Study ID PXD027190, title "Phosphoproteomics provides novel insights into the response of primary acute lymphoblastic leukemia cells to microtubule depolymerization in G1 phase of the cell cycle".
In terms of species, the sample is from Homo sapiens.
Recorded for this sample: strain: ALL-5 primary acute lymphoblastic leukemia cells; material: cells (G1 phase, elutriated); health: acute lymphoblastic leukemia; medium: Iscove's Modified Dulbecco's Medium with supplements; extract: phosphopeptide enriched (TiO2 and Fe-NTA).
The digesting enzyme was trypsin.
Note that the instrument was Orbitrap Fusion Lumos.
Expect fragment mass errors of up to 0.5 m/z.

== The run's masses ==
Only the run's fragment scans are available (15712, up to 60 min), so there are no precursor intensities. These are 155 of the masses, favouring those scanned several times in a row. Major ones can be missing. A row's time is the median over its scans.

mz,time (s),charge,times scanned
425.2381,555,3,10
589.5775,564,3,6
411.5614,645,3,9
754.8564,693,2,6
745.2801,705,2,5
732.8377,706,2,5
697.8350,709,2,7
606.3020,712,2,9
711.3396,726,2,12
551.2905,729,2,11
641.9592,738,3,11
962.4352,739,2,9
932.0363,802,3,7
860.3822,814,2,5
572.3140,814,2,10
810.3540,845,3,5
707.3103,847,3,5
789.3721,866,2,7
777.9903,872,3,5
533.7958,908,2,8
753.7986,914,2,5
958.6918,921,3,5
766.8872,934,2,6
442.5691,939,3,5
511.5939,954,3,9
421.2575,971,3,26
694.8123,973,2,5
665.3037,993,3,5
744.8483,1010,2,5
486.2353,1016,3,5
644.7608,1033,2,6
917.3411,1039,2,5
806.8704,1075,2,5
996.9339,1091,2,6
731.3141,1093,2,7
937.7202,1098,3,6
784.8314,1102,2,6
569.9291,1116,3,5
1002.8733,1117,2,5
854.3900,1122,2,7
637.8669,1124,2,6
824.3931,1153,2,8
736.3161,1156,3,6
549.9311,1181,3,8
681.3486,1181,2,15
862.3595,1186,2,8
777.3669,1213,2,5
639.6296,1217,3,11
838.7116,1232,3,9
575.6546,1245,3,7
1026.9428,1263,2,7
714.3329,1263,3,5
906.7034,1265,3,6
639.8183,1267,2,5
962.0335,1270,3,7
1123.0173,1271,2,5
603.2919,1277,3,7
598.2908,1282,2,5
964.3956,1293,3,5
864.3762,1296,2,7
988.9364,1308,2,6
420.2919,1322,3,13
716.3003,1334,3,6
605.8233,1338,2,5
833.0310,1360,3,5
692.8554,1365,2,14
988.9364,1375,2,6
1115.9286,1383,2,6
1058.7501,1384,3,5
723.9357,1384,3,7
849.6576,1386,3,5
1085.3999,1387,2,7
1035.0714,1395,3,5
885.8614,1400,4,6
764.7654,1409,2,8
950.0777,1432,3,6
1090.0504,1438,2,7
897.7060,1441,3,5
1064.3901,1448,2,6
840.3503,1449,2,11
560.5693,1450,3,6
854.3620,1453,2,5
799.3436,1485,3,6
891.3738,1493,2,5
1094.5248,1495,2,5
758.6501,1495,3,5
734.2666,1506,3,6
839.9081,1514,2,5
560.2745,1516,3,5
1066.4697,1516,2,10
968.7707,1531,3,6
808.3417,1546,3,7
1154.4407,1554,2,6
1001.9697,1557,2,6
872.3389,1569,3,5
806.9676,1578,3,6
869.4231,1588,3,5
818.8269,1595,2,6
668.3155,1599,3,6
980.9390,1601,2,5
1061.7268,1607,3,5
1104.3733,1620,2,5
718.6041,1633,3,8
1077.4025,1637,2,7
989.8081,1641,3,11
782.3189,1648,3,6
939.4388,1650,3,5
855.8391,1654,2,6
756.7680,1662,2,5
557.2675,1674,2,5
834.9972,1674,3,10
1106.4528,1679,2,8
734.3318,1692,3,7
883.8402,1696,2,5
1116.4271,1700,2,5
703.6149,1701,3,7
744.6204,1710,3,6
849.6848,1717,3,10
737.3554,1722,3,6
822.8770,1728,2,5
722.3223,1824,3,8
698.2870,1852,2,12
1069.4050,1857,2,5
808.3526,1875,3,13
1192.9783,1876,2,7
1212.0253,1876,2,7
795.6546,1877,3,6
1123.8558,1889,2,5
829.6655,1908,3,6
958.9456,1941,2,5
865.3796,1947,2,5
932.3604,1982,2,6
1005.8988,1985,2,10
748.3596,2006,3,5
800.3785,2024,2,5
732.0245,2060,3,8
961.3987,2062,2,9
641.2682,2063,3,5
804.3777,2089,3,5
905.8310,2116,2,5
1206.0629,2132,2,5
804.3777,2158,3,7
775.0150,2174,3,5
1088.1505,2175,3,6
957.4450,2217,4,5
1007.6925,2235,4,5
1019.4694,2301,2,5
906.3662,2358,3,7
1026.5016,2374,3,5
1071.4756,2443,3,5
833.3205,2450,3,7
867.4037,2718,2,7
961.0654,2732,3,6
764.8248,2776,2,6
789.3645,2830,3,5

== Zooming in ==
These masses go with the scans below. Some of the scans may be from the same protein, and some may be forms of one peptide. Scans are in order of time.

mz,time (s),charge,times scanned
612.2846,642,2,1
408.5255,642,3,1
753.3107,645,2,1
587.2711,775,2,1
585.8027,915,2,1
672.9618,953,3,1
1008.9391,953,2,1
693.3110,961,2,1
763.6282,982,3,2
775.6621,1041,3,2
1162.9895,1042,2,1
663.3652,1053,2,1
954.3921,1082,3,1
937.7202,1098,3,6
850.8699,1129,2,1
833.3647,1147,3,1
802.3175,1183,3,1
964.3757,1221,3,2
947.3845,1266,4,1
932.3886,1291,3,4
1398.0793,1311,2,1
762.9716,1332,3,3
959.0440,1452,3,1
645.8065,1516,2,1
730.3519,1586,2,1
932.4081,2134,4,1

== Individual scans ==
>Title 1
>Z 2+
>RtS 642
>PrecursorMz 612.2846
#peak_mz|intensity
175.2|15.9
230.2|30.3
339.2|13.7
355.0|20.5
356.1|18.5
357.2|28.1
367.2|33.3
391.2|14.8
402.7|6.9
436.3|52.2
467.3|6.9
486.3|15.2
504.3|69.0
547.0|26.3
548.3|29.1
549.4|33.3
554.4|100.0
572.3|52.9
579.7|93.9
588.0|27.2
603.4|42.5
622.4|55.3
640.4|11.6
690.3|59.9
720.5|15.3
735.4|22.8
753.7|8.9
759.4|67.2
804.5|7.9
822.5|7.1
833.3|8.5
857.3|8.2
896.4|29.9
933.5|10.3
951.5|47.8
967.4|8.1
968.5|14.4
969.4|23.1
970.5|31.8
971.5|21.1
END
Assignments:
175.2  y1
391.2  y3
504.3  y4
690.3  y6
857.3  y7
367.2  b1
720.5  b4
833.3  b5
486.3  y4-H2O
759.4  y7-H3PO4
436.3  b2-H3PO4
622.4  b4-H3PO4
735.4  b5-H3PO4
822.5  b6-H3PO4
951.5  b7-H3PO4
339.2  a1
603.4  p-H2O++
Peptide matches:
1. [TMT6plex]-HS[Phospho]GEISER - almost certain

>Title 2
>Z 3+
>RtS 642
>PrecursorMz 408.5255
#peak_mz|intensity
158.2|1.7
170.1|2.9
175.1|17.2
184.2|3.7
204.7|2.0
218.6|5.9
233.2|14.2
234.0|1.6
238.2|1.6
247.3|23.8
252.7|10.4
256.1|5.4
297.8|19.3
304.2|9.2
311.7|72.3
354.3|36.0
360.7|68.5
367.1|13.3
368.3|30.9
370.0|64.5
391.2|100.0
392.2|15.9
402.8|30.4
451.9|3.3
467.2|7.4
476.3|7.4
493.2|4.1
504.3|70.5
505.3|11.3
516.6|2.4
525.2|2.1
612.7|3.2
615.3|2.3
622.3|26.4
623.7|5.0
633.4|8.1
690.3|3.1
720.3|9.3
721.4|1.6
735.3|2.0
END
Same neutral mass as scan 1, in a different charge state and at about the same time. Shared peaks include that scan's b1, b4, y1, y3, y4 and y6.
Assignments:
175.1  y1
304.2  y2
391.2  y3
504.3  y4
252.7  y4++
633.4  y5
690.3  y6
367.1  b1
184.2  b1++
720.3  b4
360.7  b4++
525.2  b7++
615.3  y5-H2O
218.6  b2-H3PO4++
493.2  b3-H3PO4
247.3  b3-H3PO4++
622.3  b4-H3PO4
311.7  b4-H3PO4++
735.3  b5-H3PO4
368.3  b5-H3PO4++
476.3  b7-H3PO4++
402.8  p-H2O+++
392.2  y3 isotope
505.3  y4 isotope
721.4  b4 isotope
Peptide matches:
1. [TMT6plex]-HS[Phospho]GEISER - almost certain

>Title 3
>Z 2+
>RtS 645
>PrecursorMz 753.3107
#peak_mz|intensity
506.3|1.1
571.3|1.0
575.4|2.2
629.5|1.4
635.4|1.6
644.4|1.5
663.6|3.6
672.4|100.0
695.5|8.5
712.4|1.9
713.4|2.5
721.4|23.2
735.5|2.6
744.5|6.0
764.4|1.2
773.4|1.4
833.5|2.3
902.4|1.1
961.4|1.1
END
Assignments:
575.4  y5
644.4  y6-H3PO4
773.4  y7-H3PO4
833.5  b5-H3PO4
961.4  b6-H3PO4
744.5  p-H2O++
Peptide matches:
1. [TMT6plex]-M[Oxidation]EEES[Phospho]QSQGR - highly likely
2. [TMT6plex]-M[Oxidation]EEESQS[Phospho]QGR - less likely
These differ only in where the modification sits.

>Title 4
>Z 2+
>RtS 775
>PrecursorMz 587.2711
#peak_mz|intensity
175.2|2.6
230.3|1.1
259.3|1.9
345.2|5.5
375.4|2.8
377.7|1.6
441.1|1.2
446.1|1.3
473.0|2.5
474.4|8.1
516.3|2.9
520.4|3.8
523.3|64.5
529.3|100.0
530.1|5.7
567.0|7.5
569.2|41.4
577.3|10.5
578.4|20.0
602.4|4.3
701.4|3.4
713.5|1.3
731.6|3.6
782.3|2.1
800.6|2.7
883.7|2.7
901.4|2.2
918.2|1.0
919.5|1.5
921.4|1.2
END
Assignments:
175.2  y1
375.4  y3
345.2  b1
474.4  b2
602.4  y6-H3PO4
731.6  y7-H3PO4
701.4  b5-H3PO4
800.6  b6-H3PO4
901.4  b7-H3PO4
578.4  p-H2O++
Peptide matches:
1. [TMT6plex]-DEAS[Phospho]SVTR - about even
2. [TMT6plex]-DEASS[Phospho]VTR - about even
These differ only in where the modification sits.

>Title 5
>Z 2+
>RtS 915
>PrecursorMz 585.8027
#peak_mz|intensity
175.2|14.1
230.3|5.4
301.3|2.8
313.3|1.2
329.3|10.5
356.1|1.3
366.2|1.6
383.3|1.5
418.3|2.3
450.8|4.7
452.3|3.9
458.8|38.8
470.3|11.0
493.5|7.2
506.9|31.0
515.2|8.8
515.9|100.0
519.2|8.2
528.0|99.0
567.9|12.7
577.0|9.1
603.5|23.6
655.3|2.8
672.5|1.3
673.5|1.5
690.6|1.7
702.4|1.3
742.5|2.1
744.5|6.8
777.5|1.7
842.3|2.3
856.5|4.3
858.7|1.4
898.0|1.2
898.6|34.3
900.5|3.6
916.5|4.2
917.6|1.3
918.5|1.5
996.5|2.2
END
Assignments:
175.2  y1
418.3  y3
842.3  y6
329.3  b1
515.2  b2
996.5  b6
744.5  y6-H3PO4
655.3  b4-H3PO4
742.5  b5-H3PO4
898.6  b6-H3PO4
301.3  a1
577.0  p-H2O++
Peptide matches:
1. [TMT6plex]-VWAS[Phospho]SRR - about even
2. [TMT6plex]-VWASS[Phospho]RR - about even
These differ only in where the modification sits.

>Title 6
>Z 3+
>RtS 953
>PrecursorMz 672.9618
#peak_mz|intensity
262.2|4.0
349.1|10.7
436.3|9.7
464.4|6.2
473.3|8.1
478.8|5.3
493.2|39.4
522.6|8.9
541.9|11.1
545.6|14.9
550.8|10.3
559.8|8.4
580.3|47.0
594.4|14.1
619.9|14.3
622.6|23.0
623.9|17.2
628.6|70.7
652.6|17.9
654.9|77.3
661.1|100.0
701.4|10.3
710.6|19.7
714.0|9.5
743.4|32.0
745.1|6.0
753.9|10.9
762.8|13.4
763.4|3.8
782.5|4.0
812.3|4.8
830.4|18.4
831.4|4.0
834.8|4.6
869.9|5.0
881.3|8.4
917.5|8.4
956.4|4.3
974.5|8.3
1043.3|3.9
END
Assignments:
262.2  y2
349.1  y3
436.3  y4
493.2  y5
580.3  y6
743.4  y7
830.4  y8
917.5  y9
974.5  y10
559.8  y12++
956.4  b8
762.8  b14++
881.3  b7-H2O
473.3  b9-H3PO4++
541.9  b10-H2O++
545.6  b11-H3PO4++
628.6  b12-H2O++
710.6  b13-H2O++
714.0  b14-H3PO4++
753.9  b14-H2O++
782.5  b15-H2O++
522.6  b9++ or y11-H2O++
550.8  b10++ or y12-H2O++
594.4  b11++ or y13-H2O++
831.4  y8 isotope
Peptide matches:
1. [TMT6plex]-TLS[Phospho]GSGSGSGSSYSGSSSR - less likely
2. [TMT6plex]-TLSGS[Phospho]GSGSGSSYSGSSSR - less likely
3. [TMT6plex]-TLSGSGS[Phospho]GSGSSYSGSSSR - less likely
4. [TMT6plex]-T[Phospho]LSGSGSGSGSSYSGSSSR - less likely
These differ only in where the modification sits.

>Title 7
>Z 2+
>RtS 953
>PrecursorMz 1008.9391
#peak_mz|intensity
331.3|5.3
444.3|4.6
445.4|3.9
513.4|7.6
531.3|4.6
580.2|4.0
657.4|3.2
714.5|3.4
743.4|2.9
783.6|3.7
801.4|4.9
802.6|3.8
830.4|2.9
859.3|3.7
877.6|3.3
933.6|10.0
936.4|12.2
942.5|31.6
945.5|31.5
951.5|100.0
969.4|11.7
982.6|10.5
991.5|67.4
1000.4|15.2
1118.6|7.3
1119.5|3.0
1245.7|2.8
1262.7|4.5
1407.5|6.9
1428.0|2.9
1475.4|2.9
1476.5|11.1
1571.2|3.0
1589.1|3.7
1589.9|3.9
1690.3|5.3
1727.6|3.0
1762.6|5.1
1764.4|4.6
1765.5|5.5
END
Assignments:
580.2  y6
743.4  y7
830.4  y8
1118.6  y12
1262.7  y14
331.3  b1
444.3  b2
1245.7  y14-NH3
513.4  b3-H2O
657.4  b5-H3PO4
714.5  b6-H3PO4
801.4  b7-H3PO4
945.5  b9-H3PO4
1119.5  y12 isotope
Peptide matches:
1. [TMT6plex]-TLSGS[Phospho]GSGSGSSYSGSSSR - more likely than not
2. [TMT6plex]-TLS[Phospho]GSGSGSGSSYSGSSSR - less likely
3. [TMT6plex]-TLSGSGS[Phospho]GSGSSYSGSSSR - less likely
These differ only in where the modification sits.

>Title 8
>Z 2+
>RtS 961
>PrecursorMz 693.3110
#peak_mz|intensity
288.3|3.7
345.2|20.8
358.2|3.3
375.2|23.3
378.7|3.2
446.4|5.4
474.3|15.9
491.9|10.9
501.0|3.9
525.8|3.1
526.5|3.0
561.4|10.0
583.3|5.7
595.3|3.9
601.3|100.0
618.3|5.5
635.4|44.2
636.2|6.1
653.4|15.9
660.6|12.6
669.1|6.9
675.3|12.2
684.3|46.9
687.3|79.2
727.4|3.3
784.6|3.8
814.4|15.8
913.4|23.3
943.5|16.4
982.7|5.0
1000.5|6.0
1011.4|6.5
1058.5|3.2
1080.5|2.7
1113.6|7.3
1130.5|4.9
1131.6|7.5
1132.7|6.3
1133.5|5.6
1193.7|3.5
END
Assignments:
288.3  y2
375.2  y3
601.3  y5
345.2  b1
474.3  b2
561.4  b3
618.3  b4
1011.4  b7
358.2  y3-NH3
583.3  y5-H2O
727.4  y7-H3PO4
814.4  y8-H3PO4
943.5  y9-H3PO4
687.3  b5-H3PO4
913.4  b7-H3PO4
1000.5  b8-H3PO4
1080.5  b8-H2O
1113.6  b9-H3PO4
446.4  a2
684.3  p-H2O++
Peptide matches:
1. [TMT6plex]-DESGS[Phospho]PESIR - almost certain

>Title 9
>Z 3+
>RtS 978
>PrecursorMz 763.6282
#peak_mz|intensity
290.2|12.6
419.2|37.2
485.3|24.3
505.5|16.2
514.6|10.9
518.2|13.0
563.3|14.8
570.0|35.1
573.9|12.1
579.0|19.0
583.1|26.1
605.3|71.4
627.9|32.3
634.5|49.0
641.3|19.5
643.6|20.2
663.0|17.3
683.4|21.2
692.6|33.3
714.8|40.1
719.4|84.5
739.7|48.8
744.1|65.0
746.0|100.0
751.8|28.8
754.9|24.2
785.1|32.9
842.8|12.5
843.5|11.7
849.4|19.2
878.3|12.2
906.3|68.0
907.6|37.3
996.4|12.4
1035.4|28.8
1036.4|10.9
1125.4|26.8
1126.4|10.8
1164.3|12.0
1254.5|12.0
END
Assignments:
290.2  y2
419.2  y3
605.3  y5
849.4  y7
906.3  y8
1035.4  y9
518.2  y9++
1164.3  y10
583.1  y10++
485.3  b3
996.4  b7
1125.4  b8
563.3  b8++
1254.5  b9
627.9  b9++
692.6  b10++
842.8  b13++
573.9  y10-H2O++
641.3  b5-H3PO4
579.0  b9-H3PO4++
643.6  b10-H3PO4++
683.4  b10-H2O++
1036.4  y9 isotope
1126.4  b8 isotope
Peptide matches:
1. [TMT6plex]-GPTSS[Phospho]PC[Carbamidomethyl]EEEGDEGEEDR - more likely than not
2. [TMT6plex]-GPTS[Phospho]SPC[Carbamidomethyl]EEEGDEGEEDR - less likely
These differ only in where the modification sits.

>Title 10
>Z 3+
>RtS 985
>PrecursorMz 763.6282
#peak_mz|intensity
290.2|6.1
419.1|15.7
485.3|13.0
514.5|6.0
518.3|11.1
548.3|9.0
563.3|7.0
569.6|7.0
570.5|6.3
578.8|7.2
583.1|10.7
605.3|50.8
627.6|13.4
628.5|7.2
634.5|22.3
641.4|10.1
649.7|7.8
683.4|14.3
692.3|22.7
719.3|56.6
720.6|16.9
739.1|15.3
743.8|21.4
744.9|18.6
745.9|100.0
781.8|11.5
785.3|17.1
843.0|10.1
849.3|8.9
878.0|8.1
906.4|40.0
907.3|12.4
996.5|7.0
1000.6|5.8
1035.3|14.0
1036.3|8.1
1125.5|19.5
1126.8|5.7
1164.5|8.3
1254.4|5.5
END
Assignments:
290.2  y2
419.1  y3
548.3  y4
605.3  y5
849.3  y7
906.4  y8
1035.3  y9
518.3  y9++
1164.5  y10
583.1  y10++
485.3  b3
739.1  b5
996.5  b7
1125.5  b8
563.3  b8++
1254.4  b9
627.6  b9++
692.3  b10++
720.6  b11++
843.0  b13++
1000.6  b16++
641.4  b5-H3PO4
578.8  b9-H3PO4++
683.4  b10-H2O++
907.3  y8 isotope
1036.3  y9 isotope
Peptide matches:
1. [TMT6plex]-GPTSS[Phospho]PC[Carbamidomethyl]EEEGDEGEEDR - more likely than not
2. [TMT6plex]-GPTS[Phospho]SPC[Carbamidomethyl]EEEGDEGEEDR - less likely
These differ only in where the modification sits.

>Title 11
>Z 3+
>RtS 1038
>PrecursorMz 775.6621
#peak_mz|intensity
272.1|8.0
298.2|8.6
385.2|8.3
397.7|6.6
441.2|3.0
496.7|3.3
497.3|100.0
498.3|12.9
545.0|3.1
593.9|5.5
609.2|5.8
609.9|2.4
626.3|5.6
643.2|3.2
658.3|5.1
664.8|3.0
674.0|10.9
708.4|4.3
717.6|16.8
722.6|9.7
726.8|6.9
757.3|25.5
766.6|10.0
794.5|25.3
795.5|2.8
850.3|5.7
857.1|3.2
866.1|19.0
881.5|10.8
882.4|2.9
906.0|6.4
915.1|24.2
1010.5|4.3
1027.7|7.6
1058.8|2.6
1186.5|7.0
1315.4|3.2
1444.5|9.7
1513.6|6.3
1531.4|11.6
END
Assignments:
272.1  y2
497.3  y5
626.3  y6
794.5  y8
397.7  y8++
881.5  y9
441.2  y9++
1010.5  y10
1186.5  b10
593.9  b10++
1315.4  b11
658.3  b11++
1444.5  b12
722.6  b12++
1531.4  b13
766.6  b13++
850.3  b15++
915.1  b16++
496.7  y10-H2O++
643.2  b5-H3PO4
545.0  b10-H3PO4++
674.0  b12-H3PO4++
1513.6  b13-H2O
717.6  b13-H3PO4++
757.3  b13-H2O++
866.1  b16-H3PO4++
906.0  b16-H2O++
498.3  y5 isotope
795.5  y8 isotope
882.4  y9 isotope
Peptide matches:
1. [TMT6plex]-AADSS[Phospho]DSDGAEESPAEPGAPR - less likely
2. [TMT6plex]-AADS[Phospho]SDSDGAEESPAEPGAPR - less likely
3. [TMT6plex]-AADSSDS[Phospho]DGAEESPAEPGAPR - less likely
These differ only in where the modification sits.

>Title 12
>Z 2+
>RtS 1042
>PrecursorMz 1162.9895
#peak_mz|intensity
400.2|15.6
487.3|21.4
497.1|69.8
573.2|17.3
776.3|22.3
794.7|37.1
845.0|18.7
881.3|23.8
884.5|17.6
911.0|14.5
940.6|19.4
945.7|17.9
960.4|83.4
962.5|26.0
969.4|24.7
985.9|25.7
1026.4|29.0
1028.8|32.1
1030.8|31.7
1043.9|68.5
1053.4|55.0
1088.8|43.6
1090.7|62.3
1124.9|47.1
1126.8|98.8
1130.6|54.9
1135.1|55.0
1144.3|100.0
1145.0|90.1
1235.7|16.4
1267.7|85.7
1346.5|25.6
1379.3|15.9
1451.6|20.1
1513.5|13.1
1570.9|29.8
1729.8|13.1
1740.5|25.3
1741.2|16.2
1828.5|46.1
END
Assignments:
400.2  y4
497.1  y5
881.3  y9
1267.7  y13
487.3  b3
1828.5  b16
1451.6  y15-H3PO4
1740.5  y18-H3PO4
911.0  y18-H2O++
960.4  b8-H3PO4
1346.5  b12-H3PO4
1513.5  b13-H2O
776.3  b6 or y8-H2O
Peptide matches:
1. [TMT6plex]-AADSSDS[Phospho]DGAEESPAEPGAPR - more likely than not
2. [TMT6plex]-AADSS[Phospho]DSDGAEESPAEPGAPR - less likely
3. [TMT6plex]-AADS[Phospho]SDSDGAEESPAEPGAPR - less likely
These differ only in where the modification sits.

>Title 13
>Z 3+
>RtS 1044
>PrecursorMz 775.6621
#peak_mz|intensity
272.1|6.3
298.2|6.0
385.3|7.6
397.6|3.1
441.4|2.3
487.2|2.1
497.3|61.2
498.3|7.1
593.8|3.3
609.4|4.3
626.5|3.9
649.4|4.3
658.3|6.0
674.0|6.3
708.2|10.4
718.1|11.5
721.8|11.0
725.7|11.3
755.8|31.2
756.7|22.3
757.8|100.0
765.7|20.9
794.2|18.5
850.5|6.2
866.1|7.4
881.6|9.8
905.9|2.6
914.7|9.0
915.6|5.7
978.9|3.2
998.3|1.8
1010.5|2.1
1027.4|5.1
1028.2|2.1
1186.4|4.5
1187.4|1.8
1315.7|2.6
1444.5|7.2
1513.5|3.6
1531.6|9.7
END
Assignments:
272.1  y2
497.3  y5
794.2  y8
397.6  y8++
441.4  y9++
1010.5  y10
487.2  b3
1186.4  b10
593.8  b10++
658.3  b11++
1444.5  b12
850.5  b15++
649.4  b11-H2O++
674.0  b12-H3PO4++
1513.5  b13-H2O
757.8  b13-H2O++
765.7  b14-H3PO4++
866.1  b16-H3PO4++
905.9  b16-H2O++
978.9  b19-H3PO4++
914.7  b16++ or b17-H3PO4++
1531.6  b13 or y15-H2O
498.3  y5 isotope
1187.4  b10 isotope
Peptide matches:
1. [TMT6plex]-AADSSDS[Phospho]DGAEESPAEPGAPR - less likely
2. [TMT6plex]-AADSS[Phospho]DSDGAEESPAEPGAPR - less likely
3. [TMT6plex]-AADS[Phospho]SDSDGAEESPAEPGAPR - less likely
These differ only in where the modification sits.

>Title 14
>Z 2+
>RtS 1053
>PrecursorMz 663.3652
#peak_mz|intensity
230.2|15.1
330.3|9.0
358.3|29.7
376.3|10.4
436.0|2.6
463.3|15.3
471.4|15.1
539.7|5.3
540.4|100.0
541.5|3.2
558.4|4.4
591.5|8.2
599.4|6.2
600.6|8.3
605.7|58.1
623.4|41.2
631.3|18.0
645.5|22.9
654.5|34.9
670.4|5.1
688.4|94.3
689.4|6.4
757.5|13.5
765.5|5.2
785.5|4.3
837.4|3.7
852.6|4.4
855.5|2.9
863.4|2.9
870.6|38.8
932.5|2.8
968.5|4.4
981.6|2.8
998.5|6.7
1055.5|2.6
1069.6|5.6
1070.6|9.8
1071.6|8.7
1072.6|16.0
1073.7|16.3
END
Assignments:
376.3  y1
463.3  y2
591.5  y3
688.4  y4
855.5  y5
968.5  y6
358.3  b1
471.4  b2
863.4  b5
670.4  y4-H2O
757.5  y5-H3PO4
837.4  y5-H2O
870.6  y6-H3PO4
436.0  y6-H3PO4++
540.4  b3-H3PO4
765.5  b5-H3PO4
852.6  b6-H3PO4
932.5  b6-H2O
330.3  a1
654.5  p-H2O++
541.5  b3-H3PO4 isotope
689.4  y4 isotope
Peptide matches:
1. [TMT6plex]-QLS[Phospho]PQSK[TMT6plex] - almost certain

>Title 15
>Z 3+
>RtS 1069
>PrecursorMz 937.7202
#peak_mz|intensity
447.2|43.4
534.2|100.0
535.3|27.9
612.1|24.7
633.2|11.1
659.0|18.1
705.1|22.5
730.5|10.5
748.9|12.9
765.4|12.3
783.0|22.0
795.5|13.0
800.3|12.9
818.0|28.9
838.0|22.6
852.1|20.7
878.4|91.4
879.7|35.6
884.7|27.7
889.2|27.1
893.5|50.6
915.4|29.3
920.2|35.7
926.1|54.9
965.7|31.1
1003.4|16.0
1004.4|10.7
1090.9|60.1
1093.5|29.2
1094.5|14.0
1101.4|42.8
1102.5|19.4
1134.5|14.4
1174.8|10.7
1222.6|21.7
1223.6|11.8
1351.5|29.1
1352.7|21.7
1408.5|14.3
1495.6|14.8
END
Assignments:
447.2  y4
534.2  y5
633.2  y6
800.3  y7
915.4  y8
1101.4  y10
659.0  y12++
795.5  y15++
765.4  b5
878.4  b6
1093.5  b8
1222.6  b9
1351.5  b10
1408.5  b11
1495.6  b12
884.7  b15++
1003.4  y10-H3PO4
783.0  b13-H2O++
1090.9  b19-H3PO4++
1004.4  y10-H3PO4 isotope
1094.5  b8 isotope
1102.5  y10 isotope
1223.6  b9 isotope
1352.7  b10 isotope
Peptide matches:
1. [TMT6plex]-GTM[Oxidation]DDISQEEGSSQGEDS[Phospho]VSGSQR - highly likely

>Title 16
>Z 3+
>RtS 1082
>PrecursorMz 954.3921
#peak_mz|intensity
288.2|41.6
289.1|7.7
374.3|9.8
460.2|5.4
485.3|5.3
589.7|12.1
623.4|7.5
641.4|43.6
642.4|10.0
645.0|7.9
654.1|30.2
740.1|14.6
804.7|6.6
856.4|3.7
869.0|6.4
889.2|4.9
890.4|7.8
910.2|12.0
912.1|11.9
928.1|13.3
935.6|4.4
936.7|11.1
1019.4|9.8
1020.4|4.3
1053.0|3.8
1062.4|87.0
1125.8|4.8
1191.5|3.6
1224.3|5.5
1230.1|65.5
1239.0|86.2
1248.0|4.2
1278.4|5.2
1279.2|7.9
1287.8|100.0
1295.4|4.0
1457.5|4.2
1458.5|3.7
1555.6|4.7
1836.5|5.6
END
Assignments:
288.2  y2
374.3  y6++
589.7  y10++
654.1  y11++
740.1  y13++
804.7  y14++
869.0  y15++
1062.4  y18++
485.3  b3
1555.6  b12
1230.1  b20++
645.0  y11-H2O++
1053.0  y18-H2O++
641.4  b5-H3PO4
1457.5  b12-H3PO4
1295.4  b22-H3PO4++
1287.8  y22++ or b21++
642.4  b5-H3PO4 isotope
1458.5  b12-H3PO4 isotope
Peptide matches:
1. [TMT6plex]-GPTSS[Phospho]PC[Carbamidomethyl]EEEGDEGEEDRTSDLR - highly likely
2. [TMT6plex]-GPTS[Phospho]SPC[Carbamidomethyl]EEEGDEGEEDRTSDLR - less likely
These differ only in where the modification sits.

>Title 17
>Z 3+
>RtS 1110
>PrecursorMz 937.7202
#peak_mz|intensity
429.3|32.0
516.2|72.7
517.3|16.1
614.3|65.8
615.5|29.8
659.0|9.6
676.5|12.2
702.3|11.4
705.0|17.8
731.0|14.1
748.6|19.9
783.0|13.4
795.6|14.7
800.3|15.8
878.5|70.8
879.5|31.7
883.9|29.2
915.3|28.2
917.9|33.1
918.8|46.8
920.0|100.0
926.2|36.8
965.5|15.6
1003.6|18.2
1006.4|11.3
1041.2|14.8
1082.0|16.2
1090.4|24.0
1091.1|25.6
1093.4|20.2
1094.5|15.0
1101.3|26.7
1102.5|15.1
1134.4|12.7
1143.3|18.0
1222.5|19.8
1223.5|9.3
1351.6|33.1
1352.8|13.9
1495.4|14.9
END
The same precursor as scan 15. A modification may sit on another residue here, which would move the fragments between the two sites. Shared peaks include scan 15's b8, b9, b10, y7, y8, y10, y12++ and y15++.
Assignments:
614.3  y5
800.3  y7
915.3  y8
1101.3  y10
659.0  y12++
731.0  y14++
795.6  y15++
878.5  b6
965.5  b7
1093.4  b8
1222.5  b9
1351.6  b10
748.6  b12++
1006.4  b17++
1143.3  b20++
429.3  y4-H3PO4
516.2  y5-H3PO4
783.0  b13-H2O++
1041.2  b18-H2O++
702.3  y7-H3PO4 or y13++
1090.4  b19-H2O++ or y21-H3PO4++
879.5  b6 isotope
1094.5  b8 isotope
1102.5  y10 isotope
1223.5  b9 isotope
Peptide matches:
1. [TMT6plex]-GTM[Oxidation]DDISQEEGSSQGEDSVSGS[Phospho]QR - more likely than not
2. [TMT6plex]-GTM[Oxidation]DDISQEEGSSQGEDSVS[Phospho]GSQR - less likely
These differ only in where the modification sits.

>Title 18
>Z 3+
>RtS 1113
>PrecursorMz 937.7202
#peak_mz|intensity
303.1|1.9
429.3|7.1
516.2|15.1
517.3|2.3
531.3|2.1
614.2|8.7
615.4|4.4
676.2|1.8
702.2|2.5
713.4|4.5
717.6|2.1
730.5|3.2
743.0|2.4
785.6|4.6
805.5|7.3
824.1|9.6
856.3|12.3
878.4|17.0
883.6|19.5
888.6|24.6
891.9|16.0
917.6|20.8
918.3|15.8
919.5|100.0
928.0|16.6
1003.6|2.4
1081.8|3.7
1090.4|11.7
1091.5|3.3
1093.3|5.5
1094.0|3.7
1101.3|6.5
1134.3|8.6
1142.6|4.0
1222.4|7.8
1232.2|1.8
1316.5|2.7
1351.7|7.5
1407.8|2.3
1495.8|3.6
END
The same precursor as scan 15. A modification may sit on another residue here, which would move the fragments between the two sites. The peaks in common include scan 15's b6, b9, b10, b12 and y10.
Assignments:
303.1  y2
614.2  y5
713.4  y6
1101.3  y10
1316.5  y12
1081.8  y20++
878.4  b6
1222.4  b9
1351.7  b10
1495.8  b12
856.3  b14++
429.3  y4-H3PO4
516.2  y5-H3PO4
1003.6  y10-H3PO4
1090.4  b19-H2O++ or y21-H3PO4++
Peptide matches:
1. [TMT6plex]-GTM[Oxidation]DDISQEEGSSQGEDSVSGS[Phospho]QR - more likely than not
2. [TMT6plex]-GTM[Oxidation]DDISQEEGSSQGEDSVS[Phospho]GSQR - less likely
These differ only in where the modification sits.

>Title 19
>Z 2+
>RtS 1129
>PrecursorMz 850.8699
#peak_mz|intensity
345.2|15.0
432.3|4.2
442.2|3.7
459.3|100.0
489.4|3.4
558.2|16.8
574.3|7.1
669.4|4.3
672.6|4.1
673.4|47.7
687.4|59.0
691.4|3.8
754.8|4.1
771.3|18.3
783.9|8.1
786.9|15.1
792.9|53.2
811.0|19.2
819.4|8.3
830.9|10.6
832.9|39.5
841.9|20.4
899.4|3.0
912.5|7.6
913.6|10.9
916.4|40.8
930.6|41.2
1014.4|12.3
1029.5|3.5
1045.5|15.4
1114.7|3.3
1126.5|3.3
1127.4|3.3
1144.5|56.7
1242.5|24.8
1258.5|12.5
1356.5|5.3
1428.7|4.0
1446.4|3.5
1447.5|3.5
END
Assignments:
459.3  y5
574.3  y6
687.4  y7
930.6  y9
1045.5  y10
1356.5  y13
345.2  b1
432.3  b2
489.4  b3
771.3  b5
899.4  b6
1014.4  b7
1127.4  b8
1242.5  b9
442.2  y5-NH3
669.4  y7-H2O
912.5  y9-H2O
1258.5  y13-H3PO4
558.2  b4-H3PO4
673.4  b5-H3PO4
916.4  b7-H3PO4
1029.5  b8-H3PO4
1144.5  b9-H3PO4
1428.7  b13-H3PO4
841.9  p-H2O++
Peptide matches:
1. [TMT6plex]-DSGS[Phospho]DQDLDGAGVR - almost certain

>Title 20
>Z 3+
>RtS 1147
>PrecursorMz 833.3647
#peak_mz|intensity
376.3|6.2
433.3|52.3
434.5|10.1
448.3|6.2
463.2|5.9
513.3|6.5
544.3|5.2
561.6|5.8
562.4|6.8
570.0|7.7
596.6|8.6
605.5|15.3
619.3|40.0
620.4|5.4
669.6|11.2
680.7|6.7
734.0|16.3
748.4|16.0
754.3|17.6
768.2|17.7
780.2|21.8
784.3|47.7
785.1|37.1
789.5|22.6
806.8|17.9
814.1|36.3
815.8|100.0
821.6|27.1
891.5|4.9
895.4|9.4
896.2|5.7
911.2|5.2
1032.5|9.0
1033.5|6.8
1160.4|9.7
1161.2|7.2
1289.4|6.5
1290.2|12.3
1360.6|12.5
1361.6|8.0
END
Assignments:
376.3  y1
433.3  y2
562.4  y3
619.3  y4
748.4  y5
895.4  y6
448.3  y6++
570.0  y8++
605.5  y9++
669.6  y10++
734.0  y12++
1032.5  b7
1160.4  b9
1289.4  b10
1360.6  b11
680.7  b11++
544.3  y3-H2O
891.5  b15-H3PO4++
596.6  b10-H3PO4++ or y9-H2O++
434.5  y2 isotope
620.4  y4 isotope
896.2  y6 isotope
1361.6  b11 isotope
Peptide matches:
1. [TMT6plex]-TYGQS[Phospho]ADGAEANEM[Oxidation]EGEGK[TMT6plex] - about even
2. [TMT6plex]-TY[Phospho]GQSADGAEANEM[Oxidation]EGEGK[TMT6plex] - less likely
3. [TMT6plex]-T[Phospho]YGQSADGAEANEM[Oxidation]EGEGK[TMT6plex] - less likely
These differ only in where the modification sits.

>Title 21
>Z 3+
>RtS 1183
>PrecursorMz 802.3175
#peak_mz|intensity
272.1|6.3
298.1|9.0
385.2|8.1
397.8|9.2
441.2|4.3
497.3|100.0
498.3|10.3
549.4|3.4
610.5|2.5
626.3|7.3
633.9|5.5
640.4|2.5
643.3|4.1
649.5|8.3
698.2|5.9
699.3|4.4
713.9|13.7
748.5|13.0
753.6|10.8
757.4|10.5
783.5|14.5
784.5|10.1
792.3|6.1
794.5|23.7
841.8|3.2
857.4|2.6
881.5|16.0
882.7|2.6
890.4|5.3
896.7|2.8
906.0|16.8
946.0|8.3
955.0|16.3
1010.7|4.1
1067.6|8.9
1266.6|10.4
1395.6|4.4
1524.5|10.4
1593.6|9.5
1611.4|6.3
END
Assignments:
272.1  y2
497.3  y5
626.3  y6
794.5  y8
397.8  y8++
881.5  y9
441.2  y9++
1010.7  y10
1266.6  b10
633.9  b10++
1395.6  b11
698.2  b11++
1524.5  b12
1611.4  b13
890.4  b15++
955.0  b16++
1067.6  b19++
643.3  b5-H3PO4
649.5  b11-H3PO4++
713.9  b12-H3PO4++
1593.6  b13-H2O
757.4  b13-H3PO4++
906.0  b16-H3PO4++
946.0  b16-H2O++
498.3  y5 isotope
Peptide matches:
1. [TMT6plex]-AADSS[Phospho]DS[Phospho]DGAEESPAEPGAPR - about even
2. [TMT6plex]-AADS[Phospho]SDS[Phospho]DGAEESPAEPGAPR - about even
3. [TMT6plex]-AADS[Phospho]S[Phospho]DSDGAEESPAEPGAPR - less likely
These differ only in where the modification sits.

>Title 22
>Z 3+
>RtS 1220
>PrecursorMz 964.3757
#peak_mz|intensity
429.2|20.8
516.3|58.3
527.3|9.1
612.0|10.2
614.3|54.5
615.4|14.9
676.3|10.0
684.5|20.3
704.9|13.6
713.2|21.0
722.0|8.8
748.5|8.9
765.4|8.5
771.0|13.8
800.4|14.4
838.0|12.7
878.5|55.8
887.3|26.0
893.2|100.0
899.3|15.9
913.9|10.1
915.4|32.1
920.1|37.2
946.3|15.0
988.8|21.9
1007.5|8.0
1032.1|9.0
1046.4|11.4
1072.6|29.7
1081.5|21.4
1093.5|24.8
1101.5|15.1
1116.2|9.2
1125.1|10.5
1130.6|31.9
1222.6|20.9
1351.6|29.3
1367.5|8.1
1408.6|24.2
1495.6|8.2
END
Relative to scan 15, the neutral mass is about 79.97 Da heavier. The peaks in common include scan 15's b8, b9, b10, b11, b12, y7, y8 and y10. Moved by the same mass: scan 15's y4 to 527.3, y5 to 614.3.
Assignments:
527.3  y4
614.3  y5
800.4  y7
915.4  y8
1101.5  y10
771.0  y14++
1007.5  y18++
765.4  b5
878.5  b6
1093.5  b8
1222.6  b9
612.0  b9++
1351.6  b10
676.3  b10++
1408.6  b11
704.9  b11++
1495.6  b12
748.5  b12++
988.8  b16++
1046.4  b17++
429.2  y4-H3PO4
516.3  y5-H3PO4
722.0  y14-H3PO4++
1072.6  y20-H3PO4++
1130.6  b19-H2O++
Peptide matches:
1. [TMT6plex]-GTM[Oxidation]DDISQEEGSS[Phospho]QGEDSVSGS[Phospho]QR - about even
2. [TMT6plex]-GTM[Oxidation]DDISQEEGS[Phospho]SQGEDSVSGS[Phospho]QR - less likely
3. [TMT6plex]-GTM[Oxidation]DDISQEEGSS[Phospho]QGEDSVS[Phospho]GSQR - less likely
These differ only in where the modification sits.

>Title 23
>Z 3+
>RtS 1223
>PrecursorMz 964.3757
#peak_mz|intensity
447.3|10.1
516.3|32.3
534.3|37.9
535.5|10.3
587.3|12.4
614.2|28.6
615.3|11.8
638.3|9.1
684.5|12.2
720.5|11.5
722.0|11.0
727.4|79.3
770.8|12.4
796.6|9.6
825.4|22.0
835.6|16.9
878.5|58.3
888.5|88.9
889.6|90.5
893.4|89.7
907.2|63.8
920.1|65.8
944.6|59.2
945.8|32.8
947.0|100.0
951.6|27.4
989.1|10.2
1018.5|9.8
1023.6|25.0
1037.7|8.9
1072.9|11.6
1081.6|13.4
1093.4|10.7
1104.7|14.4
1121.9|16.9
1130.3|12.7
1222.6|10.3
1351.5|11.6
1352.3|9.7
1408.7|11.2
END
Relative to scan 15, the neutral mass is about 79.97 Da heavier. Shared peaks include that scan's b6, b8, b9, b10, b11, y4 and y5.
Assignments:
447.3  y4
534.3  y5
720.5  y7
770.8  y14++
1121.9  y20++
878.5  b6
1093.4  b8
1222.6  b9
1351.5  b10
1408.7  b11
722.0  y14-H3PO4++
1037.7  b17-H3PO4++
835.6  y8 or y15++
535.5  y5 isotope
1352.3  b10 isotope
Peptide matches:
1. [TMT6plex]-GTM[Oxidation]DDISQEEGS[Phospho]S[Phospho]QGEDSVSGSQR - about even
2. [TMT6plex]-GTM[Oxidation]DDISQEEGS[Phospho]SQGEDS[Phospho]VSGSQR - less likely
3. [TMT6plex]-GTM[Oxidation]DDISQEEGSS[Phospho]QGEDS[Phospho]VSGSQR - less likely
These differ only in where the modification sits.

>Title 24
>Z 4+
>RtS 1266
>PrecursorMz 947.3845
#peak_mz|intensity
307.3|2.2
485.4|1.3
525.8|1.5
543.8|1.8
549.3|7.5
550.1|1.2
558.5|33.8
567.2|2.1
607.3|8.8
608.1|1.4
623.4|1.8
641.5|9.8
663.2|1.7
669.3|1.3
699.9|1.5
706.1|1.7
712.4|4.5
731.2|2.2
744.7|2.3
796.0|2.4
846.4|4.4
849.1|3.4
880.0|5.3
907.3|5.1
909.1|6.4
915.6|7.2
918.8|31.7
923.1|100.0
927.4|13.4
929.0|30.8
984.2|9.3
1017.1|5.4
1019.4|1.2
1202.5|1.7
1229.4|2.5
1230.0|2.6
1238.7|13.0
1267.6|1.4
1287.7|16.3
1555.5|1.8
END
Assignments:
744.7  y19+++
1017.1  y26+++
1230.0  b20++
1287.7  b21++
731.2  y7-H3PO4
846.4  y8-H3PO4
558.5  y10-H3PO4++
641.5  b5-H3PO4
1238.7  b21-H3PO4++
607.3  y10++ or y16-H3PO4+++
984.2  y26-H3PO4+++ or y25+++
923.1  p-H3PO4++++
Peptide matches:
1. [TMT6plex]-GPTSS[Phospho]PC[Carbamidomethyl]EEEGDEGEEDRTSDLRDEASS[Phospho]VTR - less likely
2. [TMT6plex]-GPTSS[Phospho]PC[Carbamidomethyl]EEEGDEGEEDRTSDLRDEAS[Phospho]SVTR - less likely
3. [TMT6plex]-GPTSS[Phospho]PC[Carbamidomethyl]EEEGDEGEEDRTSDLRDEASSVT[Phospho]R - less likely
4. [TMT6plex]-GPTS[Phospho]SPC[Carbamidomethyl]EEEGDEGEEDRTSDLRDEASS[Phospho]VTR - less likely
These differ only in where the modification sits.

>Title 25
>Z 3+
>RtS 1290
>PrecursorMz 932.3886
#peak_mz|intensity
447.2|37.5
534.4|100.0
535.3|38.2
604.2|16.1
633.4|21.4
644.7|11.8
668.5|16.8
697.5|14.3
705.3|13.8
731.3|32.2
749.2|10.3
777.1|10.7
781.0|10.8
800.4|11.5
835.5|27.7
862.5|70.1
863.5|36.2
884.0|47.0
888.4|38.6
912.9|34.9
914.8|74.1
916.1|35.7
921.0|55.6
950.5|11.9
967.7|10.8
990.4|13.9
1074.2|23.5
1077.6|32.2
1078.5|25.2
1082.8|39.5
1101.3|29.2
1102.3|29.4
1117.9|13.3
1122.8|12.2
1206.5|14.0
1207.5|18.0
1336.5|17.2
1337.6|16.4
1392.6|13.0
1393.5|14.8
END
Assignments:
447.2  y4
534.4  y5
633.4  y6
835.5  y8
967.7  y18++
862.5  b6
1077.6  b8
1206.5  b9
668.5  b10++
1392.6  b11
916.1  b15++
1082.8  b19-H3PO4++
535.3  y5 isotope
863.5  b6 isotope
1078.5  b8 isotope
Peptide matches:
1. [TMT6plex]-GTMDDISQEEGSS[Phospho]QGEDSVSGSQR - less likely
2. [TMT6plex]-GTMDDISQEEGS[Phospho]SQGEDSVSGSQR - less likely
3. [TMT6plex]-GTMDDISQEEGSSQGEDS[Phospho]VSGSQR - less likely
These differ only in where the modification sits.

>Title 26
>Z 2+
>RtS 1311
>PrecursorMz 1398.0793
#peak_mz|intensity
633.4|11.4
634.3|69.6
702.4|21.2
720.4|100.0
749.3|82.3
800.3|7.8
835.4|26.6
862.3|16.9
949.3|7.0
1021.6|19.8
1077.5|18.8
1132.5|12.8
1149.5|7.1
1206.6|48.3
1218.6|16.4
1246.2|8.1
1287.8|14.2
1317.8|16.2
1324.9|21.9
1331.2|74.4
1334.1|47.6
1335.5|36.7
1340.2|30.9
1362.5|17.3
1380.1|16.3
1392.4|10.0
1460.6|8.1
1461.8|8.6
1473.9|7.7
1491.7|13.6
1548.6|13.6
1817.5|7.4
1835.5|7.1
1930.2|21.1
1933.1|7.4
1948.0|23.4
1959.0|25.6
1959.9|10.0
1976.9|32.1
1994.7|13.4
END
Relative to scan 15, the neutral mass is about 15.99 Da lighter. Recurring here: that scan's y6. Shifted by that mass: scan 15's b5 to 749.3, b6 to 862.3, b8 to 1077.5, b9 to 1206.6, b10 to 1335.5.
Assignments:
633.4  y6
720.4  y7
835.4  y8
1021.6  y10
1149.5  y11
1460.6  y14
634.3  b4
749.3  b5
862.3  b6
1077.5  b8
1206.6  b9
1335.5  b10
1132.5  y11-NH3
1218.6  y12-H2O
1362.5  y14-H3PO4
1491.7  y15-H3PO4
1246.2  y23-H2O++
1548.6  b13-H3PO4
702.4  y13++ or y7-H2O
Peptide matches:
1. [TMT6plex]-GTMDDISQEEGS[Phospho]SQGEDSVSGSQR - about even
2. [TMT6plex]-GTMDDISQEEGSS[Phospho]QGEDSVSGSQR - about even
These differ only in where the modification sits.

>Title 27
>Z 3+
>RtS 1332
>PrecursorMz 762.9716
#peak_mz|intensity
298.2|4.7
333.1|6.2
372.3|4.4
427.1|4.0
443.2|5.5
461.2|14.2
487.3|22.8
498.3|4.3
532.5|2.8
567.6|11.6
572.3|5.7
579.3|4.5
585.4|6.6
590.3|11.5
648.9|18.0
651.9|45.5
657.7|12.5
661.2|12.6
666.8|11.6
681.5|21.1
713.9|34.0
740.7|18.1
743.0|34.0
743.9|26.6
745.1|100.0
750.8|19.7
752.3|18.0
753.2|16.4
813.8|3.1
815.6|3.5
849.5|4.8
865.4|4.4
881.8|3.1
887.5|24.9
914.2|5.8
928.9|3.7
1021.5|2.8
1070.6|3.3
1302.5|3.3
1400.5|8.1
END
Assignments:
333.1  y4
461.2  y5
590.3  y6
661.2  y7
887.5  y9
372.3  b2
487.3  b3
681.5  b5
752.3  b6
498.3  b8++
1400.5  b11
813.8  b13++
849.5  b14++
914.2  b15++
1070.6  b19++
443.2  y5-H2O
572.3  y6-H2O
1302.5  b11-H3PO4
651.9  b11-H3PO4++
928.9  b16-H3PO4++
1021.5  b19-H3PO4++
740.7  b12-H2O++ or b12-NH3++
Peptide matches:
1. [TMT6plex]-AADPPAENS[Phospho]S[Phospho]APEAEQGGAE - almost certain

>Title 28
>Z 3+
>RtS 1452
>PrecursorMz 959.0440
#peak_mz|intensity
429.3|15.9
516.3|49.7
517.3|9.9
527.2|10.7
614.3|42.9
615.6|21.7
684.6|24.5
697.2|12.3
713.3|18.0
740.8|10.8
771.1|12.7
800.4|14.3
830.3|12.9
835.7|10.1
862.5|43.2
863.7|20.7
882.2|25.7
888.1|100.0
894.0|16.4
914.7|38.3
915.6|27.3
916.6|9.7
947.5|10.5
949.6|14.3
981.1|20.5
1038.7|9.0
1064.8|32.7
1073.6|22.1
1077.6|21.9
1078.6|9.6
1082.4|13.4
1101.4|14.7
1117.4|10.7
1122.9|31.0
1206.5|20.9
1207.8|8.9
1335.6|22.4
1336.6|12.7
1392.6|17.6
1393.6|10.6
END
Assignments:
527.2  y4
614.3  y5
713.3  y6
800.4  y7
1101.4  y10
771.1  y14++
835.7  y15++
862.5  b6
949.6  b7
1077.6  b8
1206.5  b9
1335.6  b10
1392.6  b11
888.1  b14++
981.1  b16++
1038.7  b17++
429.3  y4-H3PO4
516.3  y5-H3PO4
1122.9  b19-H2O++
615.6  y11++ or y6-H3PO4
1082.4  b18++ or b19-H3PO4++
517.3  y5-H3PO4 isotope
863.7  b6 isotope
1078.6  b8 isotope
1336.6  b10 isotope
1393.6  b11 isotope
Peptide matches:
1. [TMT6plex]-GTMDDISQEEGS[Phospho]SQGEDSVSGS[Phospho]QR - about even
2. [TMT6plex]-GTMDDISQEEGSS[Phospho]QGEDSVSGS[Phospho]QR - about even
3. [TMT6plex]-GTMDDISQEEGS[Phospho]SQGEDSVS[Phospho]GSQR - less likely
4. [TMT6plex]-GTMDDISQEEGSS[Phospho]QGEDSVS[Phospho]GSQR - less likely
These differ only in where the modification sits.

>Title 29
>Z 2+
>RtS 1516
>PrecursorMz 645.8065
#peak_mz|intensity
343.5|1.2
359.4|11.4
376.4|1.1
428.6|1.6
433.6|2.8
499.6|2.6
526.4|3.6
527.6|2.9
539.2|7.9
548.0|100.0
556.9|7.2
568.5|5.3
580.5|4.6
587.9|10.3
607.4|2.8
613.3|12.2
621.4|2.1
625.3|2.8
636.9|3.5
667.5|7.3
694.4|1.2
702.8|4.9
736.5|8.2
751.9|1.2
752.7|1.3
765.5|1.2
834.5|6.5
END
Assignments:
359.4  y3
526.4  y4
343.5  b1
499.6  b3
607.4  y5-H2O
694.4  y6-H3PO4
568.5  b4-H3PO4
667.5  b5-H3PO4
834.5  b6-H3PO4
636.9  p-H2O++
Peptide matches:
1. [TMT6plex]-LGVS[Phospho]VS[Phospho]PSR - highly likely

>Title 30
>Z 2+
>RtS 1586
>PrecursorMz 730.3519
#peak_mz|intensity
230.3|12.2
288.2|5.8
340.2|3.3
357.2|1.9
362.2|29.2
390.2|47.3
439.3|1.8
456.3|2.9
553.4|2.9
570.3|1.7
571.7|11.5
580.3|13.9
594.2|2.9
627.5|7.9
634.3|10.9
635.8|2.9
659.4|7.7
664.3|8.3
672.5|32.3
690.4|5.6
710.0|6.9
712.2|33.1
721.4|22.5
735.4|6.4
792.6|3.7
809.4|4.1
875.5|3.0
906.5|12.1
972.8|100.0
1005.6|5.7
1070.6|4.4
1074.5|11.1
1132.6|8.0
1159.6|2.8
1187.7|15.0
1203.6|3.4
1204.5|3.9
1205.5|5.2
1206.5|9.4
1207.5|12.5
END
Assignments:
288.2  y2
1070.6  y9
390.2  b1
634.3  b3
735.4  b4
906.5  b6
1005.6  b7
357.2  y3-H3PO4
456.3  y4-H3PO4
570.3  y5-H3PO4
627.5  y6-H3PO4
809.4  y7-NH3
875.5  y8-H3PO4
1074.5  b8-H3PO4
1187.7  b9-H3PO4
362.2  a1
721.4  p-H2O++
Peptide matches:
1. [TMT6plex]-C[Carbamidomethyl]PFTGNVS[Phospho]IR - almost certain

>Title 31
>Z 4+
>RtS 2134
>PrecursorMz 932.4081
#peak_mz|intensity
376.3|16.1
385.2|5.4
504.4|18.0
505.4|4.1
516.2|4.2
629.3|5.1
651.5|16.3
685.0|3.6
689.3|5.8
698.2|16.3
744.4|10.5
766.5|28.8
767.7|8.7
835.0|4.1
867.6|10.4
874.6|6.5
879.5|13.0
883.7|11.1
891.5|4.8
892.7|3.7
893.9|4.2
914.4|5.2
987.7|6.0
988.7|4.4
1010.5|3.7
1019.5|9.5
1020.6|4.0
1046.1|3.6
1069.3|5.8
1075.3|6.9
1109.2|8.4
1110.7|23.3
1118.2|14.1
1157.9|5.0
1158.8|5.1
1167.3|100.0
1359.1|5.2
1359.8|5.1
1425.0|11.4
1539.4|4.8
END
Assignments:
376.3  y1
504.4  y2
651.5  y3
766.5  y4
879.5  y5
1010.5  y6
698.2  y10++
685.0  b10++
1046.1  b16++
1110.7  b17++
1167.3  b18++
1359.1  b22++
1118.2  b18-H3PO4++
1425.0  b23++ or y22-H2O++
505.4  y2 isotope
767.7  y4 isotope
Peptide matches:
1. [TMT6plex]-VLSGNC[Carbamidomethyl]NHQEGTS[Phospho]S[Phospho]DDELPSAEMIDFQK[TMT6plex] - about even
2. [TMT6plex]-VLSGNC[Carbamidomethyl]NHQEGT[Phospho]S[Phospho]SDDELPSAEMIDFQK[TMT6plex] - less likely
3. [TMT6plex]-VLSGNC[Carbamidomethyl]NHQEGT[Phospho]SS[Phospho]DDELPSAEMIDFQK[TMT6plex] - less likely
4. [TMT6plex]-VLS[Phospho]GNC[Carbamidomethyl]NHQEGTS[Phospho]SDDELPSAEMIDFQK[TMT6plex] - less likely
These differ only in where the modification sits.

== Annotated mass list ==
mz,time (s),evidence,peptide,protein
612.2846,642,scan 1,[TMT6plex]-HS[Phospho]GEISER,BANK1
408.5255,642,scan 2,[TMT6plex]-HS[Phospho]GEISER,BANK1
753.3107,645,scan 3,[TMT6plex]-M[Oxidation]EEES[Phospho]QSQGR (site uncertain),SMC1A
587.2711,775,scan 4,[TMT6plex]-DEAS[Phospho]SVTR (site uncertain),ZC3H18
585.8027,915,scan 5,[TMT6plex]-VWAS[Phospho]SRR (site uncertain),GCFC2
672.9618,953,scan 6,[TMT6plex]-TLS[Phospho]GSGSGSGSSYSGSSSR (site uncertain),ZC3H18
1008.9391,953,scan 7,[TMT6plex]-TLSGS[Phospho]GSGSGSSYSGSSSR (site uncertain),ZC3H18
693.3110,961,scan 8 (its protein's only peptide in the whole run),[TMT6plex]-DESGS[Phospho]PESIR,RPS6KA2 (rests on one peptide)
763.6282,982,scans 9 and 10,[TMT6plex]-GPTSS[Phospho]PC[Carbamidomethyl]EEEGDEGEEDR (site uncertain),ZC3H18
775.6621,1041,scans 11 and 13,[TMT6plex]-AADSSDS[Phospho]DGAEESPAEPGAPR (site uncertain),GCFC2
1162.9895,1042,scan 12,[TMT6plex]-AADSSDS[Phospho]DGAEESPAEPGAPR (site uncertain),GCFC2
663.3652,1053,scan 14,[TMT6plex]-QLS[Phospho]PQSK[TMT6plex],ZC3H18
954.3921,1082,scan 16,[TMT6plex]-GPTSS[Phospho]PC[Carbamidomethyl]EEEGDEGEEDRTSDLR (site uncertain),ZC3H18
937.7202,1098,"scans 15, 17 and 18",[TMT6plex]-GTM[Oxidation]DDISQEEGSSQGEDS[Phospho]VSGSQR,SMC1A
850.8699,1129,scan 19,[TMT6plex]-DSGS[Phospho]DQDLDGAGVR,ZC3H18
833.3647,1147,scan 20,[TMT6plex]-TYGQS[Phospho]ADGAEANEM[Oxidation]EGEGK[TMT6plex] (site uncertain),BANK1
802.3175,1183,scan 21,[TMT6plex]-AADSS[Phospho]DS[Phospho]DGAEESPAEPGAPR (site uncertain),GCFC2
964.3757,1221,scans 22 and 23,[TMT6plex]-GTM[Oxidation]DDISQEEGS[Phospho]S[Phospho]QGEDSVSGSQR (uncertain),"SMC1A, if the peptide is right"
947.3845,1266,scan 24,[TMT6plex]-GPTSS[Phospho]PC[Carbamidomethyl]EEEGDEGEEDRTSDLRDEASS[Phospho]VTR (only a guess),"ZC3H18, if the peptide is right"
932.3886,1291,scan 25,[TMT6plex]-GTMDDISQEEGSS[Phospho]QGEDSVSGSQR (site uncertain),SMC1A
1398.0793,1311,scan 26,[TMT6plex]-GTMDDISQEEGS[Phospho]SQGEDSVSGSQR (site uncertain),SMC1A
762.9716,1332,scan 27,[TMT6plex]-AADPPAENS[Phospho]S[Phospho]APEAEQGGAE,YBX1
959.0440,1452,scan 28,[TMT6plex]-GTMDDISQEEGS[Phospho]SQGEDSVSGS[Phospho]QR (site uncertain),SMC1A
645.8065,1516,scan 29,[TMT6plex]-LGVS[Phospho]VS[Phospho]PSR,ZC3H18
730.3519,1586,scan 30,[TMT6plex]-C[Carbamidomethyl]PFTGNVS[Phospho]IR,RPS11
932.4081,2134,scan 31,[TMT6plex]-VLSGNC[Carbamidomethyl]NHQEGTS[Phospho]S[Phospho]DDELPSAEMIDFQK[TMT6plex] (only a guess),"GCFC2, if the peptide is right"

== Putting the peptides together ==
- Scans 1, 2 and 20: 2 peptides of B-cell scaffold protein with ankyrin repeats (BANK1, Q8NDB2). These scans cover residues 174-181 and 442-460 of its 785 residues.
- Scans 3, 15, 17, 18, 22, 25, 26 and 28: 2 peptides of Structural maintenance of chromosomes protein 1A (SMC1A, Q14683). These scans cover residues 354-363 and 945-968 of its 1233 residues. Scan 23 may belong here too.
- Scans 4, 6, 7, 9, 10, 14, 16, 19 and 29: 7 peptides of Zinc finger CCCH domain-containing protein 18 (ZC3H18, Q86VM9). These scans cover residues 31-44, 91-121, 529-537, 683-701 and 891-897 of its 953 residues. Scan 24 may belong here too.
- Scans 5, 11, 12, 13 and 21: 2 peptides of Intron Large complex component GCFC2 (GCFC2, P16383). These scans cover residues 13-33 and 70-76 of its 781 residues. Scan 31 may belong here too.